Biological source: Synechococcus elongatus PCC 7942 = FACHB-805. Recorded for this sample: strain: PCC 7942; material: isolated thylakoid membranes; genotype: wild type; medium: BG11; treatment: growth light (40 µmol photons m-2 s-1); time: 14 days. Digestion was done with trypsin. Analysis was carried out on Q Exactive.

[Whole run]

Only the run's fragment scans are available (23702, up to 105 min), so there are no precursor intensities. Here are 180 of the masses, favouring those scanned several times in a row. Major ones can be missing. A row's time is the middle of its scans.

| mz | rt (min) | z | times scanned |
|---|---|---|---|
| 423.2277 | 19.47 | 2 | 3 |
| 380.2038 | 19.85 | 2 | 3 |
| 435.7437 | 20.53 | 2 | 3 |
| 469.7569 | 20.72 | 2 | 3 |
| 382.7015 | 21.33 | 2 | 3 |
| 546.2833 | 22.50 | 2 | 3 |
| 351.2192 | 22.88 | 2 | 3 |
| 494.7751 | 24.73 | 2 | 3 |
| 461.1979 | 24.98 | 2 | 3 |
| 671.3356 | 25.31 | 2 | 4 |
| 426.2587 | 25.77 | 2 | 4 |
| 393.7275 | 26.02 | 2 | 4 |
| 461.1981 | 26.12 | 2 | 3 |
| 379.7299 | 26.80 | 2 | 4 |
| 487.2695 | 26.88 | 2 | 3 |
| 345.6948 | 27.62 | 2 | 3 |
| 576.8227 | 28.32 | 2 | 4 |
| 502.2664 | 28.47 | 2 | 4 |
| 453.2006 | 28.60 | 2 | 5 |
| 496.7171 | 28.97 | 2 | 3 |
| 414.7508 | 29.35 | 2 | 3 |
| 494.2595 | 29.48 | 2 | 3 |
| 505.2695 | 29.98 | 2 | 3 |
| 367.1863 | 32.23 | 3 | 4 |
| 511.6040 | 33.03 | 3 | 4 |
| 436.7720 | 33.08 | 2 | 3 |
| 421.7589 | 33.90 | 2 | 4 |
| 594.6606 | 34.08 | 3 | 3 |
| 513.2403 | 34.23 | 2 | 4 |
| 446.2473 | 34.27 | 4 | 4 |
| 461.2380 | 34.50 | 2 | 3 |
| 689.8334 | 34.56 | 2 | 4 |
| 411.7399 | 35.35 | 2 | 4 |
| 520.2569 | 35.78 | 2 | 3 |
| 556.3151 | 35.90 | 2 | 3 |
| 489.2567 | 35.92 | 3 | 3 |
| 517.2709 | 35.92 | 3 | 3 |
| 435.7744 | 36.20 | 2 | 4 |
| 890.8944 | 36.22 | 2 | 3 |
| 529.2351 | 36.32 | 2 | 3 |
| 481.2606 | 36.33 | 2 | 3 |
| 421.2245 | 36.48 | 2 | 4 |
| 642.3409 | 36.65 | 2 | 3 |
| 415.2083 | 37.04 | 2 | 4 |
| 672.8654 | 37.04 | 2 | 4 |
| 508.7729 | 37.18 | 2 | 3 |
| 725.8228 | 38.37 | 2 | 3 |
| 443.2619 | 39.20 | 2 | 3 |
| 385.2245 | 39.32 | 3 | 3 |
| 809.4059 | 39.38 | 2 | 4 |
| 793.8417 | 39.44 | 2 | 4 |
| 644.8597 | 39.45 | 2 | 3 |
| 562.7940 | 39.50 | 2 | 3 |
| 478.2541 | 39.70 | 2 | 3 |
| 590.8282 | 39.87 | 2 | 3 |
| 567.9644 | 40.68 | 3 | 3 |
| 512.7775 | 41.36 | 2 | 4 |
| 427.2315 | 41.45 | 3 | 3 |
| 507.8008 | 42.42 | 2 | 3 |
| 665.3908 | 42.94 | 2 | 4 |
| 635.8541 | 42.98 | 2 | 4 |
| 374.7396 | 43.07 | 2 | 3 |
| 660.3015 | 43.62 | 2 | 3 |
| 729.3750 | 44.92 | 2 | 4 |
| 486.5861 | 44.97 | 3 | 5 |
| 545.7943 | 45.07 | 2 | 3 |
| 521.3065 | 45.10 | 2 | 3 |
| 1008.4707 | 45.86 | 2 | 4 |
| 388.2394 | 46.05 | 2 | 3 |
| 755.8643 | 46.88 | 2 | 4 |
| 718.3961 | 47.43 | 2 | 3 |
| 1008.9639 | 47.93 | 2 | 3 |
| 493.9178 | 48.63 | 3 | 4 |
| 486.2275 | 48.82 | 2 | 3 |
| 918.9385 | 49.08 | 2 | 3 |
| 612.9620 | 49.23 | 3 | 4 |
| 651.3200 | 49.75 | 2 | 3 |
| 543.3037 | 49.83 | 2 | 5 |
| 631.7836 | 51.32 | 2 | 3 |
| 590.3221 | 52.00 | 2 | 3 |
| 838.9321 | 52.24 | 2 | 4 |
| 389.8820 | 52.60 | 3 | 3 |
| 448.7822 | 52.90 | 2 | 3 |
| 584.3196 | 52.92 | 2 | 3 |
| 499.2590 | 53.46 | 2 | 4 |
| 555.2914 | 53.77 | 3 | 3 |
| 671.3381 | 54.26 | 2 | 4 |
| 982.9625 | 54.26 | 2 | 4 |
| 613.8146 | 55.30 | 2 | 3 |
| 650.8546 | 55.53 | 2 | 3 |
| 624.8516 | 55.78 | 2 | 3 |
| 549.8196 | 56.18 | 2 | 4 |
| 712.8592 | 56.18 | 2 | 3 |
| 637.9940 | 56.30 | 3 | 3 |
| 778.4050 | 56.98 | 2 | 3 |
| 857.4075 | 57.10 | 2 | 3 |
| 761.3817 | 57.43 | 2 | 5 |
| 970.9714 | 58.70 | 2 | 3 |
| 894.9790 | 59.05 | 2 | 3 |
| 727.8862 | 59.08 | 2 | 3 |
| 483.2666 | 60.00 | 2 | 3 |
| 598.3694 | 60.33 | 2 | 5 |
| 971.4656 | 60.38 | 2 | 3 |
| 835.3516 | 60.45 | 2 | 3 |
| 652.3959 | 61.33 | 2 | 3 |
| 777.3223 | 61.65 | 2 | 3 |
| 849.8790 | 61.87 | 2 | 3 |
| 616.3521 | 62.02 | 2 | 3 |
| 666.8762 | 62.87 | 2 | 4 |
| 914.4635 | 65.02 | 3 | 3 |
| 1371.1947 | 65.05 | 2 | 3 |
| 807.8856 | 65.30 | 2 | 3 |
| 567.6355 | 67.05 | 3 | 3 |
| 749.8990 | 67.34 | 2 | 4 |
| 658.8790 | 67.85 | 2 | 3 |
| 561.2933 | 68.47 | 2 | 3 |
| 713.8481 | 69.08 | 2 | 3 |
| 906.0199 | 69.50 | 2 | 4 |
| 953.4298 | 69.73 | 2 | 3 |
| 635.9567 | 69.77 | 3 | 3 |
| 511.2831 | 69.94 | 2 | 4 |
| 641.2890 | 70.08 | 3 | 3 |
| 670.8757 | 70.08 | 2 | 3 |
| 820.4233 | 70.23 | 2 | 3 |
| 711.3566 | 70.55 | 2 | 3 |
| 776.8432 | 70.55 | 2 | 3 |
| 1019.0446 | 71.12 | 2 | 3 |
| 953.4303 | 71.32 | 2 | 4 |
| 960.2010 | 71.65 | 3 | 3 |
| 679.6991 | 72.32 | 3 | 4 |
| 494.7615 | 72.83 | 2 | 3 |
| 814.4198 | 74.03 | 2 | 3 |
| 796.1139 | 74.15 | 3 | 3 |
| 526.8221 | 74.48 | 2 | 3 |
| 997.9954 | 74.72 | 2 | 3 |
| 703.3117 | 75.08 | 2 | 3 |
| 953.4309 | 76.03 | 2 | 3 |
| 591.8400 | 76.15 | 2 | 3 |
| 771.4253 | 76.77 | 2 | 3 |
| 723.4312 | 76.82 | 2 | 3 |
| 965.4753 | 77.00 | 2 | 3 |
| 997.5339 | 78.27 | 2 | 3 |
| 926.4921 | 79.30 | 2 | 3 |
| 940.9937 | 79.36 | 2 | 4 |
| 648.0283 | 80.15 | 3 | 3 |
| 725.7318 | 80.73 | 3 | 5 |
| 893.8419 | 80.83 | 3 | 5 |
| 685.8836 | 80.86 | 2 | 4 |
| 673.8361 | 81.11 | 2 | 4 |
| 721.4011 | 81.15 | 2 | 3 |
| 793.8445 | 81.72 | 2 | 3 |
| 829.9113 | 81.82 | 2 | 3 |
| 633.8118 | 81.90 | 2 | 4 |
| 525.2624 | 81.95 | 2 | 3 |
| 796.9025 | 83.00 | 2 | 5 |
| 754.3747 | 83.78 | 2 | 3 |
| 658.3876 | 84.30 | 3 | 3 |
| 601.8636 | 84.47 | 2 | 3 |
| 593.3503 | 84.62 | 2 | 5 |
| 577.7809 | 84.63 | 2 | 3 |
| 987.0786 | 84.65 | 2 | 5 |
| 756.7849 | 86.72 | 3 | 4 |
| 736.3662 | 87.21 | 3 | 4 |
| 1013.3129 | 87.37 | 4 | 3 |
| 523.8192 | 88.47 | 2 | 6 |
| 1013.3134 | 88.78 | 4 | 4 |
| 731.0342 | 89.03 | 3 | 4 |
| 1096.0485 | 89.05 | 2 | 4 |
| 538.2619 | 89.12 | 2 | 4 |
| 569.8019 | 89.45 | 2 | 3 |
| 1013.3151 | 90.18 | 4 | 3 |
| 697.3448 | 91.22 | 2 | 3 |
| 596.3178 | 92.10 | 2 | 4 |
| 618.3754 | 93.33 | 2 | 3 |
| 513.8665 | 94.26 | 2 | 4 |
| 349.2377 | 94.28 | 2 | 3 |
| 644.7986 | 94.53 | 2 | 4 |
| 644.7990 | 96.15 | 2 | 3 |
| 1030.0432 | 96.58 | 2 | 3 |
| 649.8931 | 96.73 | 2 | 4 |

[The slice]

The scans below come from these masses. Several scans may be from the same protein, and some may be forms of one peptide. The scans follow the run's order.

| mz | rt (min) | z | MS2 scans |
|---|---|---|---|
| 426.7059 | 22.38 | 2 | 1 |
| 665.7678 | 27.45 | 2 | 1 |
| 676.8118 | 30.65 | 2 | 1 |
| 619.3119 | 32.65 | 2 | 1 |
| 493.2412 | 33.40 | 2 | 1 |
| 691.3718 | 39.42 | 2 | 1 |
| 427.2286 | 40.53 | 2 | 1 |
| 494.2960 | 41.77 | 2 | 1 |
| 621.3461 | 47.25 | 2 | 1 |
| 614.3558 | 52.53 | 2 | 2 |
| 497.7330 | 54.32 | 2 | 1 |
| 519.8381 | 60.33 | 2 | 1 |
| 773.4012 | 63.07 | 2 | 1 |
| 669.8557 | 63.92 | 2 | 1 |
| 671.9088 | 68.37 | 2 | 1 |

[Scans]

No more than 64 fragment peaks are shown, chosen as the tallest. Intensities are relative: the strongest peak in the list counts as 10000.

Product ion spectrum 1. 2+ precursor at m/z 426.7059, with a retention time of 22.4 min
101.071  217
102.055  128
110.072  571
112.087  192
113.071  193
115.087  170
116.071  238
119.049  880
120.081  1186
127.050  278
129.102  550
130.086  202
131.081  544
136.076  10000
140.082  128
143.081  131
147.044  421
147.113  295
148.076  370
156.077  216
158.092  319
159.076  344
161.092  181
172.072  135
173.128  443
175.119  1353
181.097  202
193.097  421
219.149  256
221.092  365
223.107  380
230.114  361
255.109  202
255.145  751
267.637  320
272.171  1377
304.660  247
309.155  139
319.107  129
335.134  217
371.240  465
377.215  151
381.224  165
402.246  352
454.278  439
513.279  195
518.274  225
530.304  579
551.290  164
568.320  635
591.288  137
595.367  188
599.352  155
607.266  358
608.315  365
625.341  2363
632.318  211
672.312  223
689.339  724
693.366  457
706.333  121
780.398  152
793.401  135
Fragment annotation: Imm-R-NH3 112.09, Imm-Y 136.08, y1-NH3 158.09, int GN 172.07, y1 175.12, a2 193.10, b2 221.09, y2-NH3 255.15, y2 272.17, int GNM(+15.99) 319.11, b3 335.13, y3 371.24, y4-CH4SO 454.28, y4 518.27, y5-CH4SO 568.32, y6-CH4SO 625.34, y5 632.32, y6-NH3 672.31, y6 689.34
Possible peptides:
1) YGNM(+15.99)VPR, 0.99

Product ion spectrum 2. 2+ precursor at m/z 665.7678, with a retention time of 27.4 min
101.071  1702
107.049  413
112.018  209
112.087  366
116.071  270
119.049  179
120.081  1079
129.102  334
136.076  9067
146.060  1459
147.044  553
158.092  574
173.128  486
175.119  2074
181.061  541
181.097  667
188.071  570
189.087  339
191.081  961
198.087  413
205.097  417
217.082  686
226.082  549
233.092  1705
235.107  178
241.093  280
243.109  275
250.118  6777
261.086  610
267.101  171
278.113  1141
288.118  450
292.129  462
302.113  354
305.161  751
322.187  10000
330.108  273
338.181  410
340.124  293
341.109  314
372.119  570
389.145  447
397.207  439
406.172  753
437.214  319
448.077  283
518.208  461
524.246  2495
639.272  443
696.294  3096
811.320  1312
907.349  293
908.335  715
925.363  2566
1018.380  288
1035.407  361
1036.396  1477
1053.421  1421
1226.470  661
Fragment annotation: Imm-Q 101.07, Imm-R-NH3 112.09, Imm-F 120.08, Imm-Y 136.08, y1-NH3 158.09, y1 175.12, int QN 243.11, a2 250.12, b2-NH3 261.09, b2 278.11, int YQ 292.13, y2-NH3 305.16, y2 322.19, b3-NH3 389.15, b3 406.17, y3 437.21, y9-H2O++ 518.21, y4 524.25, y5 639.27, y6 696.29, y7 811.32, y8-H2O 907.35, y8-NH3 908.34, y8 925.36, y9-H2O 1035.41, y9-NH3 1036.40, y9 1053.42
Possible peptides:
1) NYQNDGDSDFR, 0.99

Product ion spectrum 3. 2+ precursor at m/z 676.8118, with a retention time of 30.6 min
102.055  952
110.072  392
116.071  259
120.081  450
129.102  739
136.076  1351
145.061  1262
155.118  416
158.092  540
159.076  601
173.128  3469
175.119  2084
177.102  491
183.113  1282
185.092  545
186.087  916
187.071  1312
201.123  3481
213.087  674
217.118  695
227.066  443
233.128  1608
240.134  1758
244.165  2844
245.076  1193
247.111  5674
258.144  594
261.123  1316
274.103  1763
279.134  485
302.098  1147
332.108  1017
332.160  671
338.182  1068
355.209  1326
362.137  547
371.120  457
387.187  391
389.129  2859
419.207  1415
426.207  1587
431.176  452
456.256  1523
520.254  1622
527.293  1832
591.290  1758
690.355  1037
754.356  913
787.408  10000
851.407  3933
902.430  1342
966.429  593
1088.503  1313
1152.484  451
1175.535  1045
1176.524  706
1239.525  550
Fragment annotation: Imm-E 102.06, Imm-Y 136.08, y1-NH3 158.09, a2 173.13, y1 175.12, b2-H2O 183.11, b2 201.12, b3-H2O 240.13, b3 258.14, int SGE 274.10, int GED 302.10, int PYA 332.16, y3-CH4SO 355.21, b4 387.19, int SGED 389.13, y3 419.21, y7++ 426.21, y4-CH4SO 456.26, y4 520.25, y5-CH4SO 527.29, y5 591.29, y6-CH4SO 690.36, y6 754.36, y7-CH4SO 787.41, y7 851.41, y8-CH4SO 902.43, y8 966.43, y10-CH4SO 1088.50, y11-CH4SO 1175.54, y11 1239.53
Possible peptides:
1) ISGEDPYATPM(+15.99)R, 0.99

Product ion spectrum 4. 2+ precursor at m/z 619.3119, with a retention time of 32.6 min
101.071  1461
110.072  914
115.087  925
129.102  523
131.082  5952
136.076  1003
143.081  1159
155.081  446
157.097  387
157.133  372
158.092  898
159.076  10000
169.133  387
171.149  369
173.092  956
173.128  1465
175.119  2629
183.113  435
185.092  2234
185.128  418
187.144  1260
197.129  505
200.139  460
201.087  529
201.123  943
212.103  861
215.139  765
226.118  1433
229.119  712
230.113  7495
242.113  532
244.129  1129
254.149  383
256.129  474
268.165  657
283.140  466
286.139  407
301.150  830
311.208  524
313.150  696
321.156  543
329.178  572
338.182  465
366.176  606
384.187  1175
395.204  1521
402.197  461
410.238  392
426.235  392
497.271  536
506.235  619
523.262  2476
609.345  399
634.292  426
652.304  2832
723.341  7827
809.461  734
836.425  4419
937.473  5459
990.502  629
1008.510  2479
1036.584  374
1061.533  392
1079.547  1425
Fragment annotation: Imm-Q 101.07, int AA-CO 115.09, a2 131.08, Imm-Y 136.08, int AA 143.08, int AT-H2O 155.08, int LA-CO 157.13, y1-NH3 158.09, b2 159.08, int AT 173.09, y1 175.12, int LA 185.13, int TL-CO 187.14, int TL-H2O 197.13, int AE 201.09, b3-H2O 212.10, int TL 215.14, int AAT-H2O 226.12, b3 230.11, int AAT 244.13, b4-H2O 283.14, b4 301.15, y2-NH3 321.16, y2 338.18, b5-H2O 384.19, y3 395.20, b5 402.20, b6-H2O 497.27, y4-NH3 506.24, y4 523.26, y5-H2O 634.29, y5 652.30, y6 723.34, y7 836.43, y8 937.47, y9-H2O 990.50, y9 1008.51, y10-H2O 1061.53, y10 1079.55
Possible peptides:
1) SAAATLAEQGYR, 0.99

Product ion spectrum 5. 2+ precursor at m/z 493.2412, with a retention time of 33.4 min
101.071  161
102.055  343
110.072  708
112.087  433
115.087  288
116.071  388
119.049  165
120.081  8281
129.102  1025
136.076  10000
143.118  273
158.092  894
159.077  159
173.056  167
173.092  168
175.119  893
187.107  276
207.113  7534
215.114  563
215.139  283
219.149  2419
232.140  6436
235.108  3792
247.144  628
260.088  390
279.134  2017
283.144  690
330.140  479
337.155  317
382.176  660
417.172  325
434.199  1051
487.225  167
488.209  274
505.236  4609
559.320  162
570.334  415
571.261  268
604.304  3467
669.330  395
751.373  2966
Fragment annotation: Imm-R-NH3 112.09, Imm-F 120.08, Imm-Y 136.08, y1-NH3 158.09, int AS 159.08, int DG 173.06, y1 175.12, a2 207.11, y2-NH3 215.11, int FV-CO 219.15, y2 232.14, b2 235.11, int FV 247.14, int SDG 260.09, y3-NH3 330.14, b3 382.18, y4-NH3 417.17, y4 434.20, y5-H2O 487.23, y5-NH3 488.21, y5 505.24, y6 604.30, y7 751.37
Possible peptides:
1) AYFVASDGR, 0.99

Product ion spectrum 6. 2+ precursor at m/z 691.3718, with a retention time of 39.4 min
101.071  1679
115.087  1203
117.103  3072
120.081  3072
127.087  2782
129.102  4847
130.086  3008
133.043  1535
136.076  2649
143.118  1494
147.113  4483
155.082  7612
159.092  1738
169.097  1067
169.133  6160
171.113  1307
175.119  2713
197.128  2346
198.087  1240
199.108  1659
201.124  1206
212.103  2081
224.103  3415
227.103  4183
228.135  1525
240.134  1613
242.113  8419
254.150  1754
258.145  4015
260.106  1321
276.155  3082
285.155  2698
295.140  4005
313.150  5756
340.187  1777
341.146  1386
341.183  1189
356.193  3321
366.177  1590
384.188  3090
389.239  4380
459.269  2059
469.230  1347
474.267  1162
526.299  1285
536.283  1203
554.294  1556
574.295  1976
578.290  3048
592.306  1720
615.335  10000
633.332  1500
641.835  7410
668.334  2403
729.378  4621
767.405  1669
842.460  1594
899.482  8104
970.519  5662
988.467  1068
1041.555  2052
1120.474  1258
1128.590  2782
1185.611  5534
Fragment annotation: int PG-CO 127.09, y1-H2O 129.10, y1-NH3 130.09, int GL-CO 143.12, y1 147.11, int PG 155.08, a2 169.13, int GL 171.11, b2 197.13, int PE-CO 199.11, int NP 212.10, int PGS-H2O 224.10, int PE 227.10, int LN 228.14, int PGS 242.11, b3 254.15, y2-H2O 258.15, y2 276.16, int GLN 285.16, int PGSA 313.15, int PEL 340.19, int NPE 341.15, b4 341.18, int AGLN 356.19, int PGSAA 384.19, y3 389.24, int PELE 469.23, y5 615.34, y13++ 641.84, y6 729.38, b9 767.41, y7 842.46, y8 899.48, y9 970.52, y10 1041.56, y11 1128.59, y12 1185.61
Possible peptides:
1) VPGSAAGLNPELEK, 0.99

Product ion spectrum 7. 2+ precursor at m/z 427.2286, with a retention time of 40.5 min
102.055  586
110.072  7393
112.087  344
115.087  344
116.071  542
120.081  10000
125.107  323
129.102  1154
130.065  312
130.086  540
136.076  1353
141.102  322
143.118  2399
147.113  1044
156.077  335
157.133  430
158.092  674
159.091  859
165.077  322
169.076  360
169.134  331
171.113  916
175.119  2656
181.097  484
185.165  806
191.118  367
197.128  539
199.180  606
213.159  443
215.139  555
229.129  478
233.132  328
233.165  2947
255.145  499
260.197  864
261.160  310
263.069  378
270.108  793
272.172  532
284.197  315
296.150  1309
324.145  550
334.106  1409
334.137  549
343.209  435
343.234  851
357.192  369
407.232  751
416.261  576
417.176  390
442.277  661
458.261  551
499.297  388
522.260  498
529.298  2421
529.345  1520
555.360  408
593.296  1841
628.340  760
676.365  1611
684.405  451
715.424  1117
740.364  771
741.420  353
Fragment annotation: Imm-F 120.08, y1-H2O 129.10, y1-NH3 130.09, y1 147.11, a2 233.17, y2 260.20, b2 261.16, int ADM(+15.99) 334.11, int FAD 334.14, y3-CH4SO 343.23, y3 407.23, y4-CH4SO 458.26, y4 522.26, y5-CH4SO 529.30, y5 593.30, y6-CH4SO 676.37, y6 740.36
Possible peptides:
1) LFADM(+15.99)LK, 0.99

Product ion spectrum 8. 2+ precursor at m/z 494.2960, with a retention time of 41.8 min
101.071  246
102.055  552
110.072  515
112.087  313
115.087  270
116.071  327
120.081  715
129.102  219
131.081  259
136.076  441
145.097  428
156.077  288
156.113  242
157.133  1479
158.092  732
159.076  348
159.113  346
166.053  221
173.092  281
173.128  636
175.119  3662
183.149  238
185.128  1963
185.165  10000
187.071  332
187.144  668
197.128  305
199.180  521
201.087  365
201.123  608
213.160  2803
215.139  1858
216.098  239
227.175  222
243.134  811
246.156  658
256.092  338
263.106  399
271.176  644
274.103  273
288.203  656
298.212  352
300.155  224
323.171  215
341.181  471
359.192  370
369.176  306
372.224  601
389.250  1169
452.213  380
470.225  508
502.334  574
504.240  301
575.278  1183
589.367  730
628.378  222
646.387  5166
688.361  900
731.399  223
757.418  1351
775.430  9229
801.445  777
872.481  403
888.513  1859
Fragment annotation: Imm-E 102.06, Imm-R-NH3 112.09, y1-NH3 158.09, int EG-CO 159.08, int SL-CO 173.13, y1 175.12, a2 185.17, int EG 187.07, int LT-CO 187.14, int LT-H2O 197.13, int SL 201.12, b2 213.16, int LT 215.14, int LE 243.13, int EGS-H2O 256.09, y2-NH3 271.18, int EGS 274.10, y2 288.20, int LEG 300.16, int GSLT 359.19, y3-NH3 372.22, y3 389.25, y4 502.33, y5 589.37, y6-H2O 628.38, y6 646.39, y7-H2O 757.42, y7 775.43, y8 888.51
Possible peptides:
1) VLEGSLTLR, 0.99

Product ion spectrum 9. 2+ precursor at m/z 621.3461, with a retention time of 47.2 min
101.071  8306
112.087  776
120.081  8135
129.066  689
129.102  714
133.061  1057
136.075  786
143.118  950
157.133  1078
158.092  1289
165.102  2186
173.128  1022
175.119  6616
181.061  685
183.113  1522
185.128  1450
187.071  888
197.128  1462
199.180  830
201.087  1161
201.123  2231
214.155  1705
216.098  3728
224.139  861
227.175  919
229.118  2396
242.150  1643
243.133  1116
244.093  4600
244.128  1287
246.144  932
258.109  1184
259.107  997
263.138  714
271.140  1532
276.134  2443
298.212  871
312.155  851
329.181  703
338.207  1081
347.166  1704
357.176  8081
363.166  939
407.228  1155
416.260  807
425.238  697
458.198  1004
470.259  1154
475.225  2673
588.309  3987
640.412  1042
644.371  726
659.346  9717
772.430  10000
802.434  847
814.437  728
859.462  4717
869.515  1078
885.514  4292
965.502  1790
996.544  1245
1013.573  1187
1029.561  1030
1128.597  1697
Fragment annotation: Imm-Q 101.07, Imm-R-NH3 112.09, int LA-CO 157.13, y1-NH3 158.09, y1 175.12, int LA 185.13, int LL-CO 199.18, a2 201.12, int QL-CO 214.16, int DQ-CO 216.10, int LL 227.18, b2 229.12, int QL 242.15, int DQ 244.09, int LLA 298.21, a3 329.18, y3 347.17, b3 357.18, y4-NH3 458.20, b4 470.26, y4 475.23, y5 588.31, y6 659.35, y7 772.43, y8 885.51, y9-NH3 996.54, y9 1013.57, y10 1128.60
Possible peptides:
1) IDQLLAIQGDR, 0.99

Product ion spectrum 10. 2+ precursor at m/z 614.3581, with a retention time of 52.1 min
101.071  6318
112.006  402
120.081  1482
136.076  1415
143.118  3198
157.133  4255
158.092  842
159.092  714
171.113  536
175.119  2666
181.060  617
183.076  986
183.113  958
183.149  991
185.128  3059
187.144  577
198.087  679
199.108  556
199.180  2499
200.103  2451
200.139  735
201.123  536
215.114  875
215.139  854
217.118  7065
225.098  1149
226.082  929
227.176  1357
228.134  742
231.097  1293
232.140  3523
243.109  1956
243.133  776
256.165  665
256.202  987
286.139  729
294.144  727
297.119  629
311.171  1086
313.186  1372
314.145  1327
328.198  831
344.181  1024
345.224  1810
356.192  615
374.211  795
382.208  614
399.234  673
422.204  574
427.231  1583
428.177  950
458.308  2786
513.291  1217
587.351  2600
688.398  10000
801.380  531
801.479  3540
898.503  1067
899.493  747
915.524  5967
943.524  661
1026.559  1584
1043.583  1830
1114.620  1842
Fragment annotation: Imm-Q 101.07, int IG-CO 143.12, a2 157.13, y1-NH3 158.09, int IG 171.11, y1 175.12, b2 185.13, int IT-CO 187.14, int LI-CO 199.18, int AQ 200.10, int NI-CO 200.14, y2-NH3 215.11, int IT 215.14, int LI 227.18, int NI 228.13, int TE 231.10, y2 232.14, int QN 243.11, int EL 243.13, b3 313.19, int AQN 314.15, y3-NH3 328.20, int ITE 344.18, y3 345.22, int QNI 356.19, a4 399.23, b4 427.23, y4 458.31, y9-H2O++ 513.29, y5 587.35, y6 688.40, y7 801.48, y8-NH3 898.50, y8 915.52, y9-NH3 1026.56, y9 1043.58, y10 1114.62
Possible peptides:
1) IAQNITELIGR, 0.99

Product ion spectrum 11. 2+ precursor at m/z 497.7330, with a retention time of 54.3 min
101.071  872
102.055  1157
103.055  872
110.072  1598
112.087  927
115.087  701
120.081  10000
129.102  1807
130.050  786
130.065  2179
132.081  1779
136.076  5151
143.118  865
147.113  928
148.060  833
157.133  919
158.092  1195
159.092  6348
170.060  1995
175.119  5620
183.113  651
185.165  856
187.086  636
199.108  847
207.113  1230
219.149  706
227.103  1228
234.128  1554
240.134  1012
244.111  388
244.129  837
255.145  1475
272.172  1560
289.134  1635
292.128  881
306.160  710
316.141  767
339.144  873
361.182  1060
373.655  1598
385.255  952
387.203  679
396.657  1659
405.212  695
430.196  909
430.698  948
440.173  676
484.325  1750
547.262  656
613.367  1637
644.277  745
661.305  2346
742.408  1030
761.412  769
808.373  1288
Fragment annotation: Imm-R-NH3 112.09, Imm-F 120.08, y1-NH3 158.09, Imm-W 159.09, y1 175.12, a2 306.16, b2-H2O 316.14, y3 361.18, y4 547.26, y5-NH3 644.28, y5 661.31, y6 808.37
Possible peptides:
1) WFNWADR, 0.90

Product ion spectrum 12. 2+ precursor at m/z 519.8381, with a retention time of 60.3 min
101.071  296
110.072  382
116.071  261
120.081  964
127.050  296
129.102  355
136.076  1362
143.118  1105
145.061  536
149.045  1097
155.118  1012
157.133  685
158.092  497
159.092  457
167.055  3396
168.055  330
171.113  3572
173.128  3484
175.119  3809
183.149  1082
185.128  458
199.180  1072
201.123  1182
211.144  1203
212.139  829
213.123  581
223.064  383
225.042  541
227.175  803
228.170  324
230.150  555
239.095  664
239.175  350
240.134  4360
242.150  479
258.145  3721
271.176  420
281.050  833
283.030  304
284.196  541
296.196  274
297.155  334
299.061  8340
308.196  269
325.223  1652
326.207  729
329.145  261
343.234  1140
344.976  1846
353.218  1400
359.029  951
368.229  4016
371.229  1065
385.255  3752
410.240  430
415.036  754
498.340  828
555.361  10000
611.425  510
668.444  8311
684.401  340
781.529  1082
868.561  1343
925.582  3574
Fragment annotation: int GS-H2O 127.05, a2 143.12, int GS 145.06, y1-NH3 158.09, b2 171.11, int SI-CO 173.13, y1 175.12, int IP-CO 183.15, int IL-CO 199.18, int SI 201.12, int IP 211.14, int IL 227.18, a3 230.15, b3-H2O 240.13, b3 258.15, y2-NH3 271.18, int ILG 284.20, a4 343.23, b4-H2O 353.22, y3-NH3 368.23, b4 371.23, y3 385.26, y4 498.34, y5 555.36, y6 668.44, y7 781.53, y8 868.56, y9 925.58
Possible peptides:
1) IGSILGIPLR, 0.99

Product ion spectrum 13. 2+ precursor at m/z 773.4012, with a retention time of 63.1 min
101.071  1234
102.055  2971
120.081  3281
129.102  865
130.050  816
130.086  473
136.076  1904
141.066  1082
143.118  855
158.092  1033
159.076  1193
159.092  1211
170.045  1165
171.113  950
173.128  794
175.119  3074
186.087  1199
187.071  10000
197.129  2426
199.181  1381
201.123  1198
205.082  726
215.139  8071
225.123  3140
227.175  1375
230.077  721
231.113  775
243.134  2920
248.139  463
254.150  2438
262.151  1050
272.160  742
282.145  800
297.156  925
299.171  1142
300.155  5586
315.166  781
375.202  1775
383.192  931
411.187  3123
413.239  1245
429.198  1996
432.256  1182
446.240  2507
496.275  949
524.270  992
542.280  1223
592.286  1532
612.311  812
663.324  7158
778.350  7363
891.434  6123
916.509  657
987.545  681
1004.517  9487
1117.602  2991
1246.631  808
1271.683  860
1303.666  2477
Fragment annotation: a1 102.06, int LG-CO 143.12, y1-NH3 158.09, int GE-CO 159.08, int LG 171.11, int IS-CO 173.13, y1 175.12, int GE 187.07, int IL-CO 199.18, int IS 201.12, a2 215.14, b2-H2O 225.12, int IL 227.18, b2 243.13, y2 262.15, a3 272.16, b3-H2O 282.15, b3 300.16, b4-H2O 411.19, int LGEI 413.24, b4 429.20, y4 432.26, b5-H2O 524.27, b5 542.28, y5 592.29, y6 663.32, y7 778.35, y8 891.43, y9 1004.52, y10 1117.60, y12 1303.67
Possible peptides:
1) ELGEILLDAC(+57.02)GISR, 0.99

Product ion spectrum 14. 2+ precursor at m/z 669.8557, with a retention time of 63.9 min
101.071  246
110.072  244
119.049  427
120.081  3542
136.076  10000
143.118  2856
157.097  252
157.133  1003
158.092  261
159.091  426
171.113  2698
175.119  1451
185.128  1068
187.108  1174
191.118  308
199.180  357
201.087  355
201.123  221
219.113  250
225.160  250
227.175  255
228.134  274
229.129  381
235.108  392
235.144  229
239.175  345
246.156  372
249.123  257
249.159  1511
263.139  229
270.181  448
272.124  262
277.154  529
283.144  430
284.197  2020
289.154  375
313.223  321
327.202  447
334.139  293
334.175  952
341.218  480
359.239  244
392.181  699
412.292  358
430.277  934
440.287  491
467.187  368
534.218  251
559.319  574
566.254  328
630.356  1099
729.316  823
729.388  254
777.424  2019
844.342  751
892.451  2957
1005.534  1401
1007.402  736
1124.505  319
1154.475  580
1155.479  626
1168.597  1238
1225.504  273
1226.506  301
Fragment annotation: Imm-F 120.08, Imm-Y 136.08, a2 143.12, int AI-CO 157.13, y1-NH3 158.09, b2 171.11, y1 175.12, int AI 185.13, int FA-CO 191.12, int AE 201.09, int FA 219.11, y2-NH3 229.13, int VY-CO 235.14, y2 246.16, int YL-CO 249.16, int VY 263.14, int AEA 272.12, int YL 277.15, int DFA 334.14, b3 334.18, y3 359.24, int YLD 392.18, y4 430.28, y5 559.32, y6 630.36, y7 777.42, y8 892.45, y9 1005.53, y10 1168.60
Possible peptides:
1) AVYLDFAEAIAR, 0.99

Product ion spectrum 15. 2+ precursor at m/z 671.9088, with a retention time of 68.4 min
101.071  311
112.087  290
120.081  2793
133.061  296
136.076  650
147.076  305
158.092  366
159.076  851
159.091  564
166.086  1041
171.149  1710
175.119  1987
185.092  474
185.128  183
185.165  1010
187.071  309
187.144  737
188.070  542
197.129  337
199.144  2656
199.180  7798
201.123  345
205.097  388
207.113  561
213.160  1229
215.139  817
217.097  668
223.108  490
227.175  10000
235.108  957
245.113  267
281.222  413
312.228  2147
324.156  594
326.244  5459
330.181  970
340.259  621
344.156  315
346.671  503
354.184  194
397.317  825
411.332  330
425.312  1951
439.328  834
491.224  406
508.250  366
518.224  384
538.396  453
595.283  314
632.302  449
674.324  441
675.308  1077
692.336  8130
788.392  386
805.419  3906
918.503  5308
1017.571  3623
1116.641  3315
Fragment annotation: Imm-R-NH3 112.09, Imm-F 120.08, y1-NH3 158.09, int GE-CO 159.08, int VV-CO 171.15, y1 175.12, int PS 185.09, int IV-CO 185.17, int GE 187.07, int VV 199.14, a2 199.18, int FG 205.10, int SF-CO 207.11, int IV 213.16, int SF-H2O 217.10, b2 227.18, int SF 235.11, int IVV 312.23, b3 326.24, y3-NH3 344.16, y6++ 346.67, a4 397.32, b4 425.31, y4-NH3 491.22, y4 508.25, int PSFGE 518.22, b5 538.40, y5 595.28, y6-H2O 674.32, y6-NH3 675.31, y6 692.34, y7-NH3 788.39, y7 805.42, y8 918.50, y9 1017.57, y10 1116.64
Possible peptides:
1) LIVVILPSFGER, 0.99

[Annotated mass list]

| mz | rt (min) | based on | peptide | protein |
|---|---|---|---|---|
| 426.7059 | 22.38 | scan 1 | YGNM(+15.99)VPR | succinate dehydrogenase (Q31QJ6) |
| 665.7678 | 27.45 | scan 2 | NYQNDGDSDFR | succinate dehydrogenase (Q31QJ6) |
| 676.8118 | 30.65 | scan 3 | ISGEDPYATPM(+15.99)R | succinate dehydrogenase (Q31QJ6) |
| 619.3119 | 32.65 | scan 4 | SAAATLAEQGYR | succinate dehydrogenase (Q31QJ6) |
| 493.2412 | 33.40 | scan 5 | AYFVASDGR | Zinc metalloprotease (Q31L58) |
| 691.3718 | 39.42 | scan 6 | VPGSAAGLNPELEK | succinate dehydrogenase (Q31QJ6) |
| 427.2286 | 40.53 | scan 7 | LFADM(+15.99)LK | succinate dehydrogenase (Q31QJ6) |
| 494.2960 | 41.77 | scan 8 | VLEGSLTLR | Zinc metalloprotease (Q31L58) |
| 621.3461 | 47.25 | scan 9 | IDQLLAIQGDR | succinate dehydrogenase (Q31QJ6) |
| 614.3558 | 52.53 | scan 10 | IAQNITELIGR | Cysteine synthase (Q31N73) |
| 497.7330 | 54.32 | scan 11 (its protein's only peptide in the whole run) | WFNWADR | SbsA Ig-like domain-containing protein (Q31LU2) (rests on one peptide) |
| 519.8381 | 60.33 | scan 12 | IGSILGIPLR | Zinc metalloprotease (Q31L58) |
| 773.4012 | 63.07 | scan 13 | ELGEILLDAC(+57.02)GISR | succinate dehydrogenase (Q31QJ6) |
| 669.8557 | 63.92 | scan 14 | AVYLDFAEAIAR | succinate dehydrogenase (Q31QJ6) |
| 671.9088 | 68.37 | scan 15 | LIVVILPSFGER | Cysteine synthase (Q31N73) |

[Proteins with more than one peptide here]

- Scans 1, 2, 3, 4, 6, 7, 9, 13 and 14: 9 peptides of succinate dehydrogenase (Synpcc7942_0641, Q31QJ6). These scans cover residues 47-58, 85-102, 324-330, 353-364, 384-395, 486-496, 504-517 and 542-555 of its 635 residues.
- Scans 5, 8 and 12: 3 peptides of Zinc metalloprotease (Synpcc7942_2181, Q31L58). These scans cover residues 7-16, 255-263 and 278-286 of its 403 residues.
- Scans 10 and 15: 2 peptides of Cysteine synthase (Synpcc7942_1466, Q31N73). These scans cover residues 17-27 and 304-315 of its 334 residues.